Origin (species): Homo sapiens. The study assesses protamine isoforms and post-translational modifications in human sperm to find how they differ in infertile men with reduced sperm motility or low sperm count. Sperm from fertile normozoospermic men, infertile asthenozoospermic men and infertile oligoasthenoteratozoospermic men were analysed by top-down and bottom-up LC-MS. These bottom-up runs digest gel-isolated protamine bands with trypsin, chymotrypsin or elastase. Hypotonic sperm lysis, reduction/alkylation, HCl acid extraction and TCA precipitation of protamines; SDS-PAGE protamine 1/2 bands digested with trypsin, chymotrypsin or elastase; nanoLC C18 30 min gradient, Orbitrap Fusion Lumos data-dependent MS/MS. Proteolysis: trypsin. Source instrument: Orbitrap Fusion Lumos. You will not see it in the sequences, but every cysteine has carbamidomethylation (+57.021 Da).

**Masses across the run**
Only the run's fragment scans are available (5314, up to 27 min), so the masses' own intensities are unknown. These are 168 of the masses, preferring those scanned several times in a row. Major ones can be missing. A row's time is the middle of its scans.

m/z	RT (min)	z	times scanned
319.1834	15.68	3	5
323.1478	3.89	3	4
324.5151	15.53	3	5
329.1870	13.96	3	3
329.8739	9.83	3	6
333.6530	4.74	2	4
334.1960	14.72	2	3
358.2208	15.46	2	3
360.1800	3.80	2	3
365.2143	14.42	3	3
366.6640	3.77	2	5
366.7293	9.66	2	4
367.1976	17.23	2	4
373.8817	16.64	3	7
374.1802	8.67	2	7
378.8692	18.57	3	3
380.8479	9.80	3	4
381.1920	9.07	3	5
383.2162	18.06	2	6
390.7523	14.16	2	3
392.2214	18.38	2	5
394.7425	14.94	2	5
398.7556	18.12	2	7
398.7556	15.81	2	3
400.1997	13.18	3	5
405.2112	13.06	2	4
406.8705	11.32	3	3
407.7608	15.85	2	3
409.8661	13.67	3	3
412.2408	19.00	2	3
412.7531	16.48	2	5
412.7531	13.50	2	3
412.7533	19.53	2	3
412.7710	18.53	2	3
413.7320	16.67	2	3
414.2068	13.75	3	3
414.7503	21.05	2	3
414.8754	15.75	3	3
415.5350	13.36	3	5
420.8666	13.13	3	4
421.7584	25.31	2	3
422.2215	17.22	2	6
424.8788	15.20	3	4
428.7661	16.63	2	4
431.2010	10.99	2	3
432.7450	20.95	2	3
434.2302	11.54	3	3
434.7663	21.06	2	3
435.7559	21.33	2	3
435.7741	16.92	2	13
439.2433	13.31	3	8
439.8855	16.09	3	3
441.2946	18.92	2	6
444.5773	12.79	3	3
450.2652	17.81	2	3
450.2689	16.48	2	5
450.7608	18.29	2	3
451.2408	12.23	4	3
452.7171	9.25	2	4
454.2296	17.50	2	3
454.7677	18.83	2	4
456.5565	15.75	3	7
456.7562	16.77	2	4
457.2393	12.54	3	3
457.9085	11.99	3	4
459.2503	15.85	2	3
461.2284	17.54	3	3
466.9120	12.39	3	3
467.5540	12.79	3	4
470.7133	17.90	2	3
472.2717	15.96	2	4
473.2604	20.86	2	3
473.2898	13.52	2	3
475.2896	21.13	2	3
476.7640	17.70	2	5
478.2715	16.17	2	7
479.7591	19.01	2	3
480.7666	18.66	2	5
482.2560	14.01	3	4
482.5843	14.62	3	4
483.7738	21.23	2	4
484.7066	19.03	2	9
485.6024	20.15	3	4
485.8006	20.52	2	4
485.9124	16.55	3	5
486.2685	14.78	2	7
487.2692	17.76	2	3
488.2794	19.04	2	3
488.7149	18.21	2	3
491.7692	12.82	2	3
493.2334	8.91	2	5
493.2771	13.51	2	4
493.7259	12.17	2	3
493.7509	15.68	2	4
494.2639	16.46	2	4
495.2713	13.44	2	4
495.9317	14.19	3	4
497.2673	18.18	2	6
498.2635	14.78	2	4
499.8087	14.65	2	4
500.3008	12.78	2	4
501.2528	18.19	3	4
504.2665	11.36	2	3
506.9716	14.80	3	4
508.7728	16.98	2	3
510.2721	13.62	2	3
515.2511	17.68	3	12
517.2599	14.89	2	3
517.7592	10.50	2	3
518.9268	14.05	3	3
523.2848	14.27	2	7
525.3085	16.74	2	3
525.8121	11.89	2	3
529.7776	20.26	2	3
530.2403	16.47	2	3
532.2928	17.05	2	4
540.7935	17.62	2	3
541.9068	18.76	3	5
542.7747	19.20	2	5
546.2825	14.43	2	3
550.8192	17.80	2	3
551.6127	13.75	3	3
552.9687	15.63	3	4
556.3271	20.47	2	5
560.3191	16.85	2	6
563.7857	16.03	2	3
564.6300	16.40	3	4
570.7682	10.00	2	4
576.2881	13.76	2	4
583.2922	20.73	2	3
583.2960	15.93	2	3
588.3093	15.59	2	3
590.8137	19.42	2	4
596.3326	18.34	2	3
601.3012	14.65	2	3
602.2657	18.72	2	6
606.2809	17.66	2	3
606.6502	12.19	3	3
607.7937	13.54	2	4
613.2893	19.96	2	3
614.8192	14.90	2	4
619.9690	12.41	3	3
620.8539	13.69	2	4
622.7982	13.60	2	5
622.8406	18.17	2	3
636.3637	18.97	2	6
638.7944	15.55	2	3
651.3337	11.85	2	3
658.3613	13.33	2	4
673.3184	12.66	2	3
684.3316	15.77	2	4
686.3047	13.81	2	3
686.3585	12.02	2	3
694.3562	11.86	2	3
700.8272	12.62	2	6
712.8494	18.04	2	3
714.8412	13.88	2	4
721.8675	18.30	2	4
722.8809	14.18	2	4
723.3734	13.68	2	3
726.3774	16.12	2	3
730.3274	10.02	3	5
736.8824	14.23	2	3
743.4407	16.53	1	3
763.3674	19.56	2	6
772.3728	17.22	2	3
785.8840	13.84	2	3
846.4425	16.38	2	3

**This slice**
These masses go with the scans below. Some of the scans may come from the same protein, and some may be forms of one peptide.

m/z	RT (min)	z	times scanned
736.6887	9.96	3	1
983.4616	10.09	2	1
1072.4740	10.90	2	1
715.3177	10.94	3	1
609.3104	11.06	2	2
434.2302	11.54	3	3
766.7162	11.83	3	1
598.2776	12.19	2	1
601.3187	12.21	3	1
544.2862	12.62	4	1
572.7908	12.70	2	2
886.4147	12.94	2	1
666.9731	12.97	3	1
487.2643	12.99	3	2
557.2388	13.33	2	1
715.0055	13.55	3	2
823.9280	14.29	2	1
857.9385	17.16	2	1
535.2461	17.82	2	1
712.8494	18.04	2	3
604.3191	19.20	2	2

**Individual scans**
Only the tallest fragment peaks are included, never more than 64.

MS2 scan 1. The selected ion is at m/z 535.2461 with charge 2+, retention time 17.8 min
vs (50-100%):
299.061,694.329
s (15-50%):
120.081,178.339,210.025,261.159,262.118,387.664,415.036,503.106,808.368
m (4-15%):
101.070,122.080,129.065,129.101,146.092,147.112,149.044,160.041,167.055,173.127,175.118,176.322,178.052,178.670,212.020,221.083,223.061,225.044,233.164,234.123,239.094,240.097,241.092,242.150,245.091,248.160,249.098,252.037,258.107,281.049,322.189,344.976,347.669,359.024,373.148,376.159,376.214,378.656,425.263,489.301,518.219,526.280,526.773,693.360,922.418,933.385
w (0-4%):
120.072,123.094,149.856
Labelled peaks: y1 +R = 175.118 | y2 +F = 322.189 | y5 +PGW(+31.99) = 694.329 | y5(2+) = 347.669 | y6 +N = 808.368 | y7 +N = 922.418 | b2 +FN = 262.118 | b3 +N = 376.159 | b2-NH3 = 245.091 | a2 = 234.123 | int PGW(+31.99) = 373.148 | immonium F = 120.081
Possible sequences:
* FNNPGW(+31.99)FR: 85%
* none of these: 15%
From: Piercer of microtubule wall 1 protein (PIERCE1, Q5BN46)

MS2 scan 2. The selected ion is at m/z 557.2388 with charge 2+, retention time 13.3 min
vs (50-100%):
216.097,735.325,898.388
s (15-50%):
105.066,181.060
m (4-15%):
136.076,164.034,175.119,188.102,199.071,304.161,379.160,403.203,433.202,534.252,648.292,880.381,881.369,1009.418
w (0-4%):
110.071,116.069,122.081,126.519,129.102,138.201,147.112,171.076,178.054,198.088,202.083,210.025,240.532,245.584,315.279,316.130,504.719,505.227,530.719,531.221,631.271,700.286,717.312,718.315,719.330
Labelled peaks: y1 +R = 175.119 | y2 +E = 304.161 | y3 +E = 433.202 | y4 +T = 534.252 | y5 +N = 648.292 | y6 +S = 735.325 | y7 +Y = 898.388 | b2 +SQ = 216.097 | b3 +Y = 379.160 | y5-NH3 = 631.271 | y6-H2O = 717.312 | y7-H2O = 880.381 | y7-NH3 = 881.369 | y8-NH3 = 1009.418 | y8-H2O(2+) = 504.719 | b2-H2O = 198.088 | b2-NH3 = 199.071 | a2 = 188.102 | int SN = 202.083 | immonium Y = 136.076
Possible sequences:
* SQYSNTEER: 90%
From: Semenogelin-1 (SEMG1, P04279)

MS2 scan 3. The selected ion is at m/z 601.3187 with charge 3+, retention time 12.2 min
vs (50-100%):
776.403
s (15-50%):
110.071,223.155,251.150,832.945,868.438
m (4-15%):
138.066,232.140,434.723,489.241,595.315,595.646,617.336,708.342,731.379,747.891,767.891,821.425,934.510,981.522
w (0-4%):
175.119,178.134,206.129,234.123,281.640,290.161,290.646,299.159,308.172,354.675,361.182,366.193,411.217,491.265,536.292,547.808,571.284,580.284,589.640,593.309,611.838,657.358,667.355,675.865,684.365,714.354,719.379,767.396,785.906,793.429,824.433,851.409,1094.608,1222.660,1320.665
Labelled peaks: y1 +R = 175.119 | y2 +G = 232.140 | y3 +E = 361.182 | y4 +Q = 489.241 | y5 +K = 617.336 | y6 +N = 731.379 | y6(2+) = 366.193 | y7 +H = 868.438 | y7(2+) = 434.723 | y8 +L = 981.522 | y8(2+) = 491.265 | y9 +L = 1094.608 | y9(2+) = 547.808 | y10 +Q = 1222.660 | y10(2+) = 611.838 | y11(2+) +Q = 675.865 | y12(2+) +S = 719.379 | y13(2+) +G = 747.891 | y14(2+) +G = 776.403 | y15(2+) +L = 832.945 | b2 +HL = 251.150 | b3 +G = 308.172 | b6 +GSQ = 580.284 | b6(2+) = 290.646 | b7 +Q = 708.342 | b7(2+) = 354.675 | b8 +L = 821.425 | b8(2+) = 411.217 | b9 +L = 934.510 | b10(2+) +H = 536.292 | b11(2+) +N = 593.309 | b12(2+) +K = 657.358 | b14(2+) +QE = 785.906 | y6-NH3 = 714.354 | y7-NH3 = 851.409 | y11-NH3(2+) = 667.355 | y14-H2O(2+) = 767.396 | y14-NH3(2+) = 767.891 | y15-NH3(2+) = 824.433 | b3-H2O = 290.161 | b6-H2O(2+) = 281.640 | a2 = 223.155 | a8 = 793.429 | parent-H2O(3+) = 595.315 | parent-NH3(3+) = 595.646 | immonium H = 110.071
Possible sequences:
* HLGGSQQLLHNKQEGR: 99%
From: Semenogelin-1 (SEMG1, P04279)

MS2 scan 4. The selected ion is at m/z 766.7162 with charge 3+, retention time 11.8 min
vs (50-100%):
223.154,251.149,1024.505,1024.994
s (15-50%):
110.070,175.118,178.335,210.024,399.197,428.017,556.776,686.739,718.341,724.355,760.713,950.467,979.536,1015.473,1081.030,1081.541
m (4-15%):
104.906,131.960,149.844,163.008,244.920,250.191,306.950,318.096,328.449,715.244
Labelled peaks: y3 +HDK = 399.197 | y9(2+) = 556.776 | y18(2+) = 1024.505 | y19(2+) +L = 1081.030 | b2 +HL = 251.149 | b17(2+) = 950.467 | a2 = 223.154 | parent-H2O(3+) = 760.713 | immonium H = 110.070 | y19(2+) iso1 = 1081.541
Possible sequences:
* HLGGSQQLLHN(+0.98)KQEGRDHDK: 35%
* HLGGSQ(+0.98)QLLHNKQEGRDHDK: 10%
* HLGGSQQ(+0.98)LLHNKQEGRDHDK: 5%
* HLGGSQQLLHNKQ(+0.98)EGRDHDK: 5%
* none of these: 45%
From: Semenogelin-1 (SEMG1, P04279), if the peptide is right

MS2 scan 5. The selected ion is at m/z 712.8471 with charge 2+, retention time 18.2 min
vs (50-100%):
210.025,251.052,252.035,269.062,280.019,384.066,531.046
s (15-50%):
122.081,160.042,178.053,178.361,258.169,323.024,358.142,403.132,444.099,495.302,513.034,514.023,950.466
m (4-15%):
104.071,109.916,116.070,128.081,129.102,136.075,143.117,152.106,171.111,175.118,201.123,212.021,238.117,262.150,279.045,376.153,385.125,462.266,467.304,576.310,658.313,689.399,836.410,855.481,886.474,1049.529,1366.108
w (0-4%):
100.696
Labelled peaks: y1 +R = 175.118 | y2 +S = 262.150 | y4 +SL = 462.266 | y5 +N = 576.310 | y6 +L = 689.399 | y8 +NM(+15.99) = 950.466 | y9 +V = 1049.529 | b3 +EVM(+15.99) = 376.153 | y8-CH4SO = 886.474 | b3-H2O = 358.142 | a2 = 201.123
Possible sequences:
* EVM(+15.99)VNM(+15.99)LNSLSR: 90%
From: Sperm microtubule inner protein 6 (SPMIP6, Q8NCR6)

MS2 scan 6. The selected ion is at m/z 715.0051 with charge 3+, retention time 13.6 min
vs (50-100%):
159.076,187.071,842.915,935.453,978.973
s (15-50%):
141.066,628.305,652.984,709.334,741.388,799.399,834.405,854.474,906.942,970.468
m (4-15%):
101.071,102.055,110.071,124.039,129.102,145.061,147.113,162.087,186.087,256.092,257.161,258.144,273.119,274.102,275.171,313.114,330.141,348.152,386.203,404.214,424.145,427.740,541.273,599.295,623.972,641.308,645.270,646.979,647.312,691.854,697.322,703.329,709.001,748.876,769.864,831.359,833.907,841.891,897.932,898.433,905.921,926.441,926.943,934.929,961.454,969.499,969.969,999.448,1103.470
Labelled peaks: y1 +K = 147.113 | y2 +Q = 275.171 | y3 +E = 404.214 | y4 +H = 541.273 | y5 +S = 628.305 | y6 +L = 741.388 | y7 +L = 854.474 | y7(2+) = 427.740 | y8 +D = 969.499 | y11(2+) +REQ = 691.854 | y12(2+) +N = 748.876 | y13(2+) +T = 799.399 | y14(2+) +S = 842.915 | y15(2+) +Q = 906.942 | y16(2+) +G = 935.453 | y16(3+) = 623.972 | y17(2+) +S = 978.973 | y17(3+) = 652.984 | b2 +GE = 187.071 | b3 +S = 274.102 | b12(2+) = 645.270 | b17(2+) = 934.929 | y1-H2O = 129.102 | y2-H2O = 257.161 | y2-NH3 = 258.144 | y3-H2O = 386.203 | y14-H2O(2+) = 833.907 | y14-NH3(2+) = 834.405 | y15-H2O(2+) = 897.932 | y15-NH3(2+) = 898.433 | y16-H2O(2+) = 926.441 | y16-NH3(2+) = 926.943 | y17-H2O(2+) = 969.969 | b3-H2O = 256.092 | b4-H2O = 313.114 | a2 = 159.076 | parent-H2O(3+) = 709.001 | parent-NH3(3+) = 709.334 | int SG = 145.061 | int GQ = 186.087 | int SGQ = 273.119 | immonium Q = 101.071 | immonium E = 102.055 | immonium H = 110.071
Possible sequences:
* GESGQSTNREQDLLSHEQK: 99%
From: Semenogelin-1 (SEMG1, P04279)

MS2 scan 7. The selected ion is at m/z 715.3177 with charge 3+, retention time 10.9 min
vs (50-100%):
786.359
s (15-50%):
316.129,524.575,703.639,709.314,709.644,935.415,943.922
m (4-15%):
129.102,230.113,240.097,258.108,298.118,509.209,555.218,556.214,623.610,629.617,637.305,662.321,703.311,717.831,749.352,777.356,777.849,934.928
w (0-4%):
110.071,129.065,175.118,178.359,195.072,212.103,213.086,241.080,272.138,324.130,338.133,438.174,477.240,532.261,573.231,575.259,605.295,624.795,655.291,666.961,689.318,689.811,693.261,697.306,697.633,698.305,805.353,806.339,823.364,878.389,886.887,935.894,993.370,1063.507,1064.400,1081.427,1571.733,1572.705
Labelled peaks: y1 +R = 175.118 | y4 +STN = 477.240 | y5 +Q = 605.295 | y6 +G = 662.321 | y7 +S = 749.352 | y8 +E = 878.389 | y9 +G = 935.415 | y10 +K = 1063.507 | y10(2+) = 532.261 | y12(2+) +NA = 624.795 | y13(2+) +E = 689.318 | y14(2+) +G = 717.831 | y15 +H = 1571.733 | y15(2+) = 786.359 | y17(2+) +PW(+31.99) = 943.922 | y17(3+) = 629.617 | b2 +QE = 258.108 | b4 +PW(+31.99) = 573.231 | b9 = 1081.427 | b12(2+) +KGE = 698.305 | y2-NH3 = 272.138 | y15-H2O(2+) = 777.356 | y15-NH3(2+) = 777.849 | y16-NH3(2+) = 886.887 | y17-H2O(2+) = 934.928 | b2-H2O = 240.097 | b2-NH3 = 241.080 | b3-NH3 = 338.133 | b4-H2O = 555.218 | b5-NH3 = 693.261 | b8-NH3 = 993.370 | b9-NH3 = 1064.400 | a2 = 230.113 | parent-H2O(3+) = 709.314 | parent-NH3(3+) = 709.644 | int PW(+31.99) = 316.129 | int HGE = 324.130 | int HGEN = 438.174 | immonium H = 110.071
Possible sequences:
* QEPW(+31.99)HGENAKGESGQSTNR: 90%
From: Semenogelin-1 (SEMG1, P04279)

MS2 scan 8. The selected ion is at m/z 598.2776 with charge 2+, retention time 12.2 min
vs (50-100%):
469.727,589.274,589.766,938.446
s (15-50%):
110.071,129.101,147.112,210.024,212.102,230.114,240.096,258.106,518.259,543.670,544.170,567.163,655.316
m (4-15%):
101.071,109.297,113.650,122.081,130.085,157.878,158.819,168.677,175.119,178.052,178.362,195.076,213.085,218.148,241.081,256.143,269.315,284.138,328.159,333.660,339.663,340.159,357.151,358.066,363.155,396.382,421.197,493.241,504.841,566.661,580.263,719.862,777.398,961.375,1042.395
Labelled peaks: y1 +K = 147.112 | y2 +A = 218.148 | y5 +GEN = 518.259 | y6 +H = 655.316 | y6(2+) = 328.159 | y7(2+) +W = 421.197 | y8 +P = 938.446 | y8(2+) = 469.727 | b2 +QE = 258.106 | y1-H2O = 129.101 | y1-NH3 = 130.085 | b2-H2O = 240.096 | b2-NH3 = 241.081 | b8-NH3 = 961.375 | a1 = 101.071 | a2 = 230.114 | parent-H2O(2+) = 589.274 | parent-NH3(2+) = 589.766 | int PW-CO = 256.143 | int PW = 284.138 | immonium H = 110.071
Possible sequences:
* QEPWHGENAK: 99%
From: Semenogelin-1 (SEMG1, P04279)

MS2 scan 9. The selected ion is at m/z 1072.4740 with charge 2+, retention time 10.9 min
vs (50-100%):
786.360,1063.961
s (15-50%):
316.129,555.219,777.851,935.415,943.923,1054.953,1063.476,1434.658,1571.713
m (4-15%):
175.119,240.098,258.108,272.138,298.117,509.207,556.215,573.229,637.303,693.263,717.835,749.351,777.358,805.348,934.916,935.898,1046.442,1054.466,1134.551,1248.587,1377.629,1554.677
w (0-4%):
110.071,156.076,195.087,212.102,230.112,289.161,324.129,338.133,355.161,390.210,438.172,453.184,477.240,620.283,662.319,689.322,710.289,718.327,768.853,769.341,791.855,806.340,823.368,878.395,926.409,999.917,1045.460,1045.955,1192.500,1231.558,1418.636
Same neutral mass as scan 7, in a different charge state and at about the same time. Recurring here: that scan's y7, y8, y9, y13(2+), y14(2+), y15, y15(2+) and y17(2+).
Labelled peaks: y1 +R = 175.119 | y2 +N = 289.161 | y3 +T = 390.210 | y4 +S = 477.240 | y6 +GQ = 662.319 | y7 +S = 749.351 | y8 +E = 878.395 | y9 +G = 935.415 | y11 +AK = 1134.551 | y12 +N = 1248.587 | y13 +E = 1377.629 | y13(2+) = 689.322 | y14 +G = 1434.658 | y14(2+) = 717.835 | y15 +H = 1571.713 | y15(2+) = 786.360 | y17(2+) +PW(+31.99) = 943.923 | b2 +QE = 258.108 | b3 +P = 355.161 | b4 +W(+31.99) = 573.229 | b5 +H = 710.289 | y2-NH3 = 272.138 | y12-NH3 = 1231.558 | y15-NH3 = 1554.677 | y15-H2O(2+) = 777.358 | y15-NH3(2+) = 777.851 | y17-H2O(2+) = 934.916 | b2-H2O = 240.098 | b3-NH3 = 338.133 | b4-H2O = 555.219 | b5-NH3 = 693.263 | b10-NH3 = 1192.500 | a2 = 230.112 | parent-H2O(2+) = 1063.476 | parent-NH3(2+) = 1063.961 | int HG = 195.087 | int PW(+31.99) = 316.129 | int HGE = 324.129 | int HGEN = 438.172 | int PW(+31.99)H = 453.184 | immonium H = 110.071
Possible sequences:
* QEPW(+31.99)HGENAKGESGQSTNR: 90%
From: Semenogelin-1 (SEMG1, P04279)

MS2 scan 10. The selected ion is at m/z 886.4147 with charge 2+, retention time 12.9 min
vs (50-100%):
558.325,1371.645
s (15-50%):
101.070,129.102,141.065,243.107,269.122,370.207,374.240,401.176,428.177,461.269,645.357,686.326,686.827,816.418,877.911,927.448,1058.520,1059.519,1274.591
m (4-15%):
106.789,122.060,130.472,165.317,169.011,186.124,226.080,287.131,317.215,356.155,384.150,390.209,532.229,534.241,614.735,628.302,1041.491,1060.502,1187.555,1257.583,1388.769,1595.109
Labelled peaks: y3 +KGI = 317.215 | y4 +G = 374.240 | y5 +S = 461.269 | y6 +P = 558.325 | y7 +S = 645.357 | y9 +GN = 816.418 | y11 +DQ = 1059.519 | y12 +Q = 1187.555 | y13 +S = 1274.591 | y14 +P = 1371.645 | y14(2+) = 686.326 | b3 +GTQ = 287.131 | b4 +N = 401.176 | y10-NH3 = 927.448 | y11-H2O = 1041.491 | y13-NH3 = 1257.583 | b2-H2O = 141.065 | b3-H2O = 269.122 | b4-NH3 = 384.150 | parent-NH3(2+) = 877.911 | int GK = 186.124 | int QN = 243.107 | int GNSP = 356.155 | int PSGK = 370.207 | int PSQD = 428.177 | immonium Q = 101.070 | y14(2+) iso1 = 686.827
Possible sequences:
* GTQNPSQDQGNSPSGKGI: 50%
* GTQNPSQDQGNSPSGKGL: 50%
From: Semenogelin-1 (SEMG1, P04279) (or a close relative)

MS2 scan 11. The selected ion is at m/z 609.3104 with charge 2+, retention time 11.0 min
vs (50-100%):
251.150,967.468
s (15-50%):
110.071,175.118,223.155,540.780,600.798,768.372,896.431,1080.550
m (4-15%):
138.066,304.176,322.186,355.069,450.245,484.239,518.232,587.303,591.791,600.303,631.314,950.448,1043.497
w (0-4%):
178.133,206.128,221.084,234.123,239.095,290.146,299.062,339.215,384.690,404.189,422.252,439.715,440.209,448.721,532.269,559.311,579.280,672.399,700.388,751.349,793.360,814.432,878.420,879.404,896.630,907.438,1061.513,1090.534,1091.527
Labelled peaks: y1 +R = 175.118 | y2 +D = 290.146 | y3 +N = 404.189 | y4 +N = 518.232 | y5 +L = 631.314 | y6 +H = 768.372 | y6(2+) = 384.690 | y7 +Q = 896.431 | y7(2+) = 448.721 | y8 +A = 967.468 | y8(2+) = 484.239 | y9 +L = 1080.550 | y9(2+) = 540.780 | b2 +HL = 251.150 | b3 +A = 322.186 | b4 +Q = 450.245 | b5 +H = 587.303 | b6 +L = 700.388 | b7 +N = 814.432 | b9 +ND = 1043.497 | y6-NH3 = 751.349 | y7-H2O = 878.420 | y7-NH3 = 879.404 | y7-H2O(2+) = 439.715 | y7-NH3(2+) = 440.209 | y8-NH3 = 950.448 | y9-NH3(2+) = 532.269 | b3-H2O = 304.176 | a2 = 223.155 | a4 = 422.252 | a5 = 559.311 | parent-H2O(2+) = 600.303 | parent-NH3(2+) = 600.798 | immonium H = 110.071
Possible sequences:
* HLAQHLNNDR: 99%
From: Semenogelin-1 (SEMG1, P04279)

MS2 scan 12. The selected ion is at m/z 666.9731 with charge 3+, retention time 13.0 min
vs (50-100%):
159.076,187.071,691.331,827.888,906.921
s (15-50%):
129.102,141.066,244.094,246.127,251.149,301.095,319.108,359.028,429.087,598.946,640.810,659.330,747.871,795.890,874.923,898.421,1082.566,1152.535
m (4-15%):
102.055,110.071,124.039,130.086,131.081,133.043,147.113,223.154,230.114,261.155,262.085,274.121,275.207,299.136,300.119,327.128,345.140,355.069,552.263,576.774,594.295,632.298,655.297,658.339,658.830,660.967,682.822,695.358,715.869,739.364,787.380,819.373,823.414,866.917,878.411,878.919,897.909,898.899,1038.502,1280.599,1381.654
Labelled peaks: y1 +K = 147.113 | y2 +K = 275.207 | y5 +CM(+15.99)L = 695.358 | y6 +Q = 823.414 | y8 +SQ = 1038.502 | y9(2+) +N = 576.774 | y10 +Q = 1280.599 | y10(2+) = 640.810 | y11 +T = 1381.654 | y11(2+) = 691.331 | y12(2+) +I = 747.871 | y13(2+) +C = 827.888 | y14(2+) +T = 878.411 | y15(2+) +G = 906.921 | b2 +GE = 187.071 | b3 +G = 244.094 | b4 +T = 345.140 | y1-H2O = 129.102 | y1-NH3 = 130.086 | y10-NH3(2+) = 632.298 | y11-CH4SO(2+) = 659.330 | y11-NH3(2+) = 682.822 | y12-CH4SO(2+) = 715.869 | y12-NH3(2+) = 739.364 | y13-CH4SO(2+) = 795.890 | y13-NH3(2+) = 819.373 | y15-CH4SO(2+) = 874.923 | y15-H2O(2+) = 897.909 | b4-H2O = 327.128 | a2 = 159.076 | parent-H2O(3+) = 660.967 | int TQ = 230.114 | int CI-CO = 246.127 | int TC = 262.085 | int CI = 274.121 | int GTC-H2O = 301.095 | int GTC = 319.108 | immonium E = 102.055 | immonium C(cam) = 133.043 | y14(2+) iso1 = 878.919
Possible sequences:
* GEGTCITQNSQQCM(+15.99)LKK: 99%
From: Acrosomal protein SP-10 (ACRV1, P26436)

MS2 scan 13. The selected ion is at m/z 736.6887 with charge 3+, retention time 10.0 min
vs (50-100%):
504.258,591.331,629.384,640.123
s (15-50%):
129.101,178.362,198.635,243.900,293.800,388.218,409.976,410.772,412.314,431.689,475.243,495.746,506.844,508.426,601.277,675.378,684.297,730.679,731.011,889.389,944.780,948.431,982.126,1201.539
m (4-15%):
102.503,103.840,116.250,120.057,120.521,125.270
Labelled peaks: y4 = 388.218 | y5 +S = 475.243 | y9 = 889.389 | y12 +PSQ = 1201.539 | y12(2+) = 601.277 | b10(2+) = 504.258 | y1-H2O = 129.101 | b10-NH3(2+) = 495.746 | parent-H2O(3+) = 730.679 | parent-NH3(3+) = 731.011
Possible sequences:
* GGKAHRGTQNPSQDQGNSPSGK: 60%
* none of these: 40%
From: Semenogelin-1 (SEMG1, P04279), if the peptide is right

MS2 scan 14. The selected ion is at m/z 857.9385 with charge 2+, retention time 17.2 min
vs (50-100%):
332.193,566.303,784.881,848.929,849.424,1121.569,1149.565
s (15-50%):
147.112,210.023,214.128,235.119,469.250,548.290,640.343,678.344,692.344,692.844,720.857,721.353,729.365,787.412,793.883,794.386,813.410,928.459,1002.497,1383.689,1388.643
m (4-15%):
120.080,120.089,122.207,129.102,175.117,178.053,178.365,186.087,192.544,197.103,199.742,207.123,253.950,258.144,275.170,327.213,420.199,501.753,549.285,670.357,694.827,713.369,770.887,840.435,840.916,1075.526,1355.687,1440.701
Labelled peaks: y1 +K = 147.112 | y2 +Q = 275.170 | y3 +G = 332.193 | y4 +H = 469.250 | y5 +P = 566.303 | y6 +F = 713.369 | y8 +SQ = 928.459 | y9 +F = 1075.526 | y12 +PSE = 1388.643 | y12(2+) = 694.827 | b2 +GR = 214.128 | b3 +L = 327.213 | b6 +PSE = 640.343 | b7 +F = 787.412 | b9 +SQ = 1002.497 | b9(2+) = 501.753 | b10 +F = 1149.565 | b12 +PH = 1383.689 | b12(2+) = 692.344 | b13 +G = 1440.701 | b13(2+) = 720.857 | b14(2+) +Q = 784.881 | y1-H2O = 129.102 | y2-NH3 = 258.144 | y5-NH3 = 549.285 | b2-NH3 = 197.103 | a10 = 1121.569 | a12 = 1355.687 | parent-H2O(2+) = 848.929 | parent-NH3(2+) = 849.424 | int GQ = 186.087 | int PH-CO = 207.123 | int PH = 235.119 | int PHGQ = 420.199 | immonium F = 120.080 | b12(2+) iso1 = 692.844 | b13(2+) iso1 = 721.353
Possible sequences:
* GRLPSEFSQFPHGQK: 99%
From: Semenogelin-1 (SEMG1, P04279)

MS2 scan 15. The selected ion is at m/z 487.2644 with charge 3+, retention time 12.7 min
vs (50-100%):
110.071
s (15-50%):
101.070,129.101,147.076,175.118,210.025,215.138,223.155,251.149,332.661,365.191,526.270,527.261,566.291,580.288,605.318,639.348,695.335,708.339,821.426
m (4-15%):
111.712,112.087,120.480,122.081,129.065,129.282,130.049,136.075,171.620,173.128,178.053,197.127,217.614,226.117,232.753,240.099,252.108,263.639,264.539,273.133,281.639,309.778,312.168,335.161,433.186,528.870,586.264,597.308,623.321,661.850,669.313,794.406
Against scan 3, the neutral mass is about 342.16 Da lighter. The peaks in common include that scan's b2, b6, b7 and b8. Moved by the same mass, divided by the ion's charge: scan 3's y4 to 147.076 (y1 here), y7 to 526.270 (y4 here), y7(2+) to 263.639 (y4(2+) here), y8 to 639.348 (y5 here), y14(2+) to 605.318 (y11(2+) here).
Labelled peaks: y1 +Q = 147.076 | y4 +HNK = 526.270 | y4(2+) = 263.639 | y5 +L = 639.348 | y11(2+) = 605.318 | y12(2+) +L = 661.850 | b2 +HL = 251.149 | b4 +GG = 365.191 | b6 +SQ = 580.288 | b7 +Q = 708.339 | b8 +L = 821.426 | y1-H2O = 129.065 | y1-NH3 = 130.049 | b5-H2O(2+) = 217.614 | b6-H2O(2+) = 281.639 | a2 = 223.155 | int HN = 252.108 | immonium Q = 101.070 | immonium H = 110.071
Possible sequences:
* HLGGSQQLLHNKQ: 99%
From: Semenogelin-1 (SEMG1, P04279)

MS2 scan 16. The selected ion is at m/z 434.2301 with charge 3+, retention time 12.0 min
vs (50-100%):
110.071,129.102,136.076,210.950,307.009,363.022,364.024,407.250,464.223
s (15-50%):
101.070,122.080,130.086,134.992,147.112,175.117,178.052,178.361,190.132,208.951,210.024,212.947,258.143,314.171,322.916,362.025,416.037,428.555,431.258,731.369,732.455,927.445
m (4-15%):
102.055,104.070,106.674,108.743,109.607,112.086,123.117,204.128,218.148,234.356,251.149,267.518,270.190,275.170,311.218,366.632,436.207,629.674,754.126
Labelled peaks: y1 +K = 147.112 | y2 +Q = 275.170 | y4 +GV = 431.258 | y7 +GEN = 731.369 | b2 +RL = 270.190 | b3 +H = 407.250 | b3(2+) = 204.128 | b5(2+) +YG = 314.171 | b8 +ENG = 927.445 | b8(2+) = 464.223 | y1-H2O = 129.102 | y1-NH3 = 130.086 | y2-NH3 = 258.143 | parent-NH3(3+) = 428.555 | immonium Q = 101.070 | immonium E = 102.055 | immonium H = 110.071 | immonium R-NH3 = 112.086 | immonium Y = 136.076
Possible sequences:
* RLHYGENGVQK: 99%
From: Semenogelin-1 (SEMG1, P04279)

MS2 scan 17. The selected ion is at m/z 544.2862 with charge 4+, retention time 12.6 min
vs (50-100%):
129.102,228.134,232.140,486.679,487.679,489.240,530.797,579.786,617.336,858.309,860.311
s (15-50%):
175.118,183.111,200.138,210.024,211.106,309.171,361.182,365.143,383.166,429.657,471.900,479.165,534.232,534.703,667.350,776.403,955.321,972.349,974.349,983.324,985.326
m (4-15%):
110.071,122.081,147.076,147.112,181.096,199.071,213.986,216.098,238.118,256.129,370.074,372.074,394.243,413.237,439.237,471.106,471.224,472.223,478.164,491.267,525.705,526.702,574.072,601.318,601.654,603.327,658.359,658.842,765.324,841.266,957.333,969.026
Labelled peaks: y1 +R = 175.118 | y2 +G = 232.140 | y3 +E = 361.182 | y3(2+) = 181.096 | y4 +Q = 489.240 | y5 +K = 617.336 | y5(2+) = 309.171 | y8(2+) +LHN = 491.267 | y14(2+) = 776.403 | y16(3+) +HL = 601.318 | b2 +SQ = 216.098 | y10-NH3(2+) = 603.327 | y11-NH3(2+) = 667.350 | b2-NH3 = 199.071 | int LGG = 228.134 | immonium H = 110.071 | y16(3+) iso1 = 601.654
Possible sequences:
* SQRHLGGSQQLLHNKQEGR selected as M+1: 30%
* SQ(+0.98)RHLGGSQQLLHNKQEGR: 15%
* SQR(+0.98)HLGGSQQLLHNKQEGR: 10%
* none of these: 45%
From: Semenogelin-1 (SEMG1, P04279), if the peptide is right

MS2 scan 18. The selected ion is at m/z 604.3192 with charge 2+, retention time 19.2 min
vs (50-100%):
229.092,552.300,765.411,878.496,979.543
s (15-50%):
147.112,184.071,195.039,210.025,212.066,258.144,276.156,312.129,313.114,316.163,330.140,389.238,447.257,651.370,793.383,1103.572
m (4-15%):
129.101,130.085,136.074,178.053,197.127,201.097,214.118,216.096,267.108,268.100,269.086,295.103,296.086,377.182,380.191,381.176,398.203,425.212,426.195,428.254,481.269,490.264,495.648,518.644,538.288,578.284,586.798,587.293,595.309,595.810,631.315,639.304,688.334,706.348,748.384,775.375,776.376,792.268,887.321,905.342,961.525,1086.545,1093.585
Labelled peaks: y1 +K = 147.112 | y2 +E = 276.156 | y3 +L = 389.238 | y4 +Y = 552.300 | y5 +V = 651.370 | y6 +N = 765.411 | y7 +L = 878.496 | y8 +T = 979.543 | y9 +N = 1093.585 | b2 +NN = 229.092 | b3 +T = 330.140 | y1-H2O = 129.101 | y1-NH3 = 130.085 | y2-H2O = 258.144 | y6-NH3 = 748.384 | y8-H2O = 961.525 | y8-H2O(2+) = 481.269 | y9-H2O(2+) = 538.288 | b2-NH3 = 212.066 | b3-H2O = 312.129 | b3-NH3 = 313.114 | b4-H2O = 425.212 | b4-NH3 = 426.195 | b6-NH3 = 639.304 | a2 = 201.097 | parent-H2O(2+) = 595.309 | parent-NH3(2+) = 595.810 | int NV = 214.118 | int NT = 216.096 | int NVY = 377.182 | int LNVY = 490.264 | immonium Y = 136.074
Possible sequences:
* NNTLNVYLEK: 99%
From: Piercer of microtubule wall 1 protein (PIERCE1, Q5BN46)

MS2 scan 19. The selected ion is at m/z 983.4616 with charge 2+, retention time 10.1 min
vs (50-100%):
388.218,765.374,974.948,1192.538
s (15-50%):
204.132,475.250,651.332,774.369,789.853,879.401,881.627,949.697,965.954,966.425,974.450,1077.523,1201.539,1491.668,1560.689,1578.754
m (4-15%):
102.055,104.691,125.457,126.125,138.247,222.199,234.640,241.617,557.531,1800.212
Labelled peaks: y2 +GK = 204.132 | y4 +PS = 388.218 | y5 +S = 475.250 | y8 +QGN = 774.369 | y12 = 1201.539 | y17(2+) = 879.401 | b6 = 651.332 | b7 +N = 765.374 | b10 +PSQ = 1077.523 | b11 +D = 1192.538 | b14 +QGN = 1491.668 | b15(2+) +S = 789.853 | b15-H2O = 1560.689 | parent-H2O(2+) = 974.450 | parent-NH3(2+) = 974.948
Possible sequences:
* AHRGTQNPSQDQGNSPSGK: 90%
From: Semenogelin-1 (SEMG1, P04279)

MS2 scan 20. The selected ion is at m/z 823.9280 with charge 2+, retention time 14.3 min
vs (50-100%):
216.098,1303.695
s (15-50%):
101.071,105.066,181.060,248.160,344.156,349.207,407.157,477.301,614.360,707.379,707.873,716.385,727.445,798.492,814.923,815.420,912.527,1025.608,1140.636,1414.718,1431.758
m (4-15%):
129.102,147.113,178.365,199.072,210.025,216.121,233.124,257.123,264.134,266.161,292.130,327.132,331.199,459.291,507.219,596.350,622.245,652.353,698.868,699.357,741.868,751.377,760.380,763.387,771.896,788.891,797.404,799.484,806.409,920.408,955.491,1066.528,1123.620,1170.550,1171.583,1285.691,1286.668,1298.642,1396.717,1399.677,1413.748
Labelled peaks: y1 +K = 147.113 | y2 +T = 248.160 | y3 +T = 349.207 | y4 +K = 477.301 | y5 +H = 614.360 | y6 +L = 727.445 | y8 +NA = 912.527 | y9 +L = 1025.608 | y10 +D = 1140.636 | y11 +Y = 1303.695 | y11(2+) = 652.353 | y12 +Q = 1431.758 | y12(2+) = 716.385 | b2 +SQ = 216.098 | b3 +Q = 344.156 | b4 +Y = 507.219 | b5 +D = 622.245 | b8 +LNA = 920.408 | b10 +LH = 1170.550 | b11 +K = 1298.642 | y1-H2O = 129.102 | y3-H2O = 331.199 | y4-H2O = 459.291 | y5-H2O = 596.350 | y11-H2O = 1285.691 | y11-NH3 = 1286.668 | y12-H2O = 1413.748 | y12-NH3 = 1414.718 | y12-H2O(2+) = 707.379 | y12-NH3(2+) = 707.873 | y13-NH3(2+) = 771.896 | b2-NH3 = 199.072 | b3-NH3 = 327.132 | b13-H2O(2+) = 741.868 | parent-H2O(2+) = 814.923 | parent-NH3(2+) = 815.420 | int QQ = 257.123 | int QY-CO = 264.134 | int HK = 266.161 | int QY = 292.130 | int QYD = 407.157 | immonium Q = 101.071
Possible sequences:
* SQQYDLNALHKTTK: 99%
From: Semenogelin-1 (SEMG1, P04279)

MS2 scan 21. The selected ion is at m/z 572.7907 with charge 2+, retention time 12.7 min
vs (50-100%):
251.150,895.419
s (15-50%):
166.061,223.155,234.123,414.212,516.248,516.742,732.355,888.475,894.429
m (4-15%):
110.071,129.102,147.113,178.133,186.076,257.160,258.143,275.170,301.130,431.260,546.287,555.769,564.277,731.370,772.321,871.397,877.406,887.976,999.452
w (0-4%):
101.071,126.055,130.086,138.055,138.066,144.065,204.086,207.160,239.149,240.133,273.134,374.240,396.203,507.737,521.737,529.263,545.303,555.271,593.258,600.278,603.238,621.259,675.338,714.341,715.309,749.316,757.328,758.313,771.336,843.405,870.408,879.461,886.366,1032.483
Relative to scan 16, the neutral mass is about 156.10 Da lighter. The peaks in common include scan 16's y1, y2, y4 and y7. Moved by the same mass: scan 16's b3 to 251.150 (b2 here), b8 to 771.336 (b7 here).
Labelled peaks: y1 +K = 147.113 | y2 +Q = 275.170 | y3 +V = 374.240 | y4 +G = 431.260 | y5 +N = 545.303 | y7 +GE = 731.370 | y8 +Y = 894.429 | y9(2+) +H = 516.248 | b2 +LH = 251.150 | b3 +Y = 414.212 | b5 +GE = 600.278 | b7 +NG = 771.336 | b8 +V = 870.408 | y1-H2O = 129.102 | y1-NH3 = 130.086 | y2-H2O = 257.160 | y2-NH3 = 258.143 | y7-NH3 = 714.341 | y8-NH3 = 877.406 | y9-NH3(2+) = 507.737 | b3-H2O = 396.203 | a2 = 223.155 | parent-NH3(2+) = 564.277 | int HY-CO = 273.134 | int HY = 301.130 | immonium Q = 101.071 | immonium H = 110.071
Possible sequences:
* LHYGENGVQK: 99%
From: Semenogelin-1 (SEMG1, P04279)

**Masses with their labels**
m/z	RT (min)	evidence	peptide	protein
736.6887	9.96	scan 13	GGKAHRGTQNPSQDQGNSPSGK (uncertain)	SEMG1, if the peptide is right
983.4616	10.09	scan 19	AHRGTQNPSQDQGNSPSGK	SEMG1
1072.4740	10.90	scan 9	QEPW(+31.99)HGENAKGESGQSTNR	SEMG1
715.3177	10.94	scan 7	QEPW(+31.99)HGENAKGESGQSTNR	SEMG1
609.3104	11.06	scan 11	HLAQHLNNDR	SEMG1
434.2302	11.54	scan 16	RLHYGENGVQK	SEMG1
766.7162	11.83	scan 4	HLGGSQQLLHN(+0.98)KQEGRDHDK (only a guess)	SEMG1, if the peptide is right
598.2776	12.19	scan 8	QEPWHGENAK	SEMG1
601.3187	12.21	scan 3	HLGGSQQLLHNKQEGR	SEMG1
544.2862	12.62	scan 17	SQRHLGGSQQLLHNKQEGR selected as M+1 (only a guess)	SEMG1, if the peptide is right
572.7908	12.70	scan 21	LHYGENGVQK	SEMG1
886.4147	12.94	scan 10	GTQNPSQDQGNSPSGKGI (I or L uncertain)	SEMG1 (or a close relative)
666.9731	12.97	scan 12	GEGTCITQNSQQCM(+15.99)LKK	ACRV1
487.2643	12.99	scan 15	HLGGSQQLLHNKQ	SEMG1
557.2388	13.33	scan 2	SQYSNTEER	SEMG1
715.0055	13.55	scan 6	GESGQSTNREQDLLSHEQK	SEMG1
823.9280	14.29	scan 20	SQQYDLNALHKTTK	SEMG1
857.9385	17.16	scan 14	GRLPSEFSQFPHGQK	SEMG1
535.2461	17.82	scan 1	FNNPGW(+31.99)FR	PIERCE1
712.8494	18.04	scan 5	EVM(+15.99)VNM(+15.99)LNSLSR	SPMIP6
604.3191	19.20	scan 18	NNTLNVYLEK	PIERCE1

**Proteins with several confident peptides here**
- Scans 1 and 18: 2 peptides of Piercer of microtubule wall 1 protein (PIERCE1, Q5BN46). These scans cover residues 38-45 and 96-105 of its 136 residues.
- Scans 2, 3, 6, 7, 8, 9, 10, 11, 14, 15, 16, 19, 20 and 21: 13 peptides of Semenogelin-1 (SEMG1, P04279). These scans cover residues 30-44, 82-95, 99-114, 135-155, 157-165, 297-307, 395-423 and 448-457 of its 462 residues. 1 of the peptides could also come from a close relative. Scans 4, 13 and 17 may belong here too.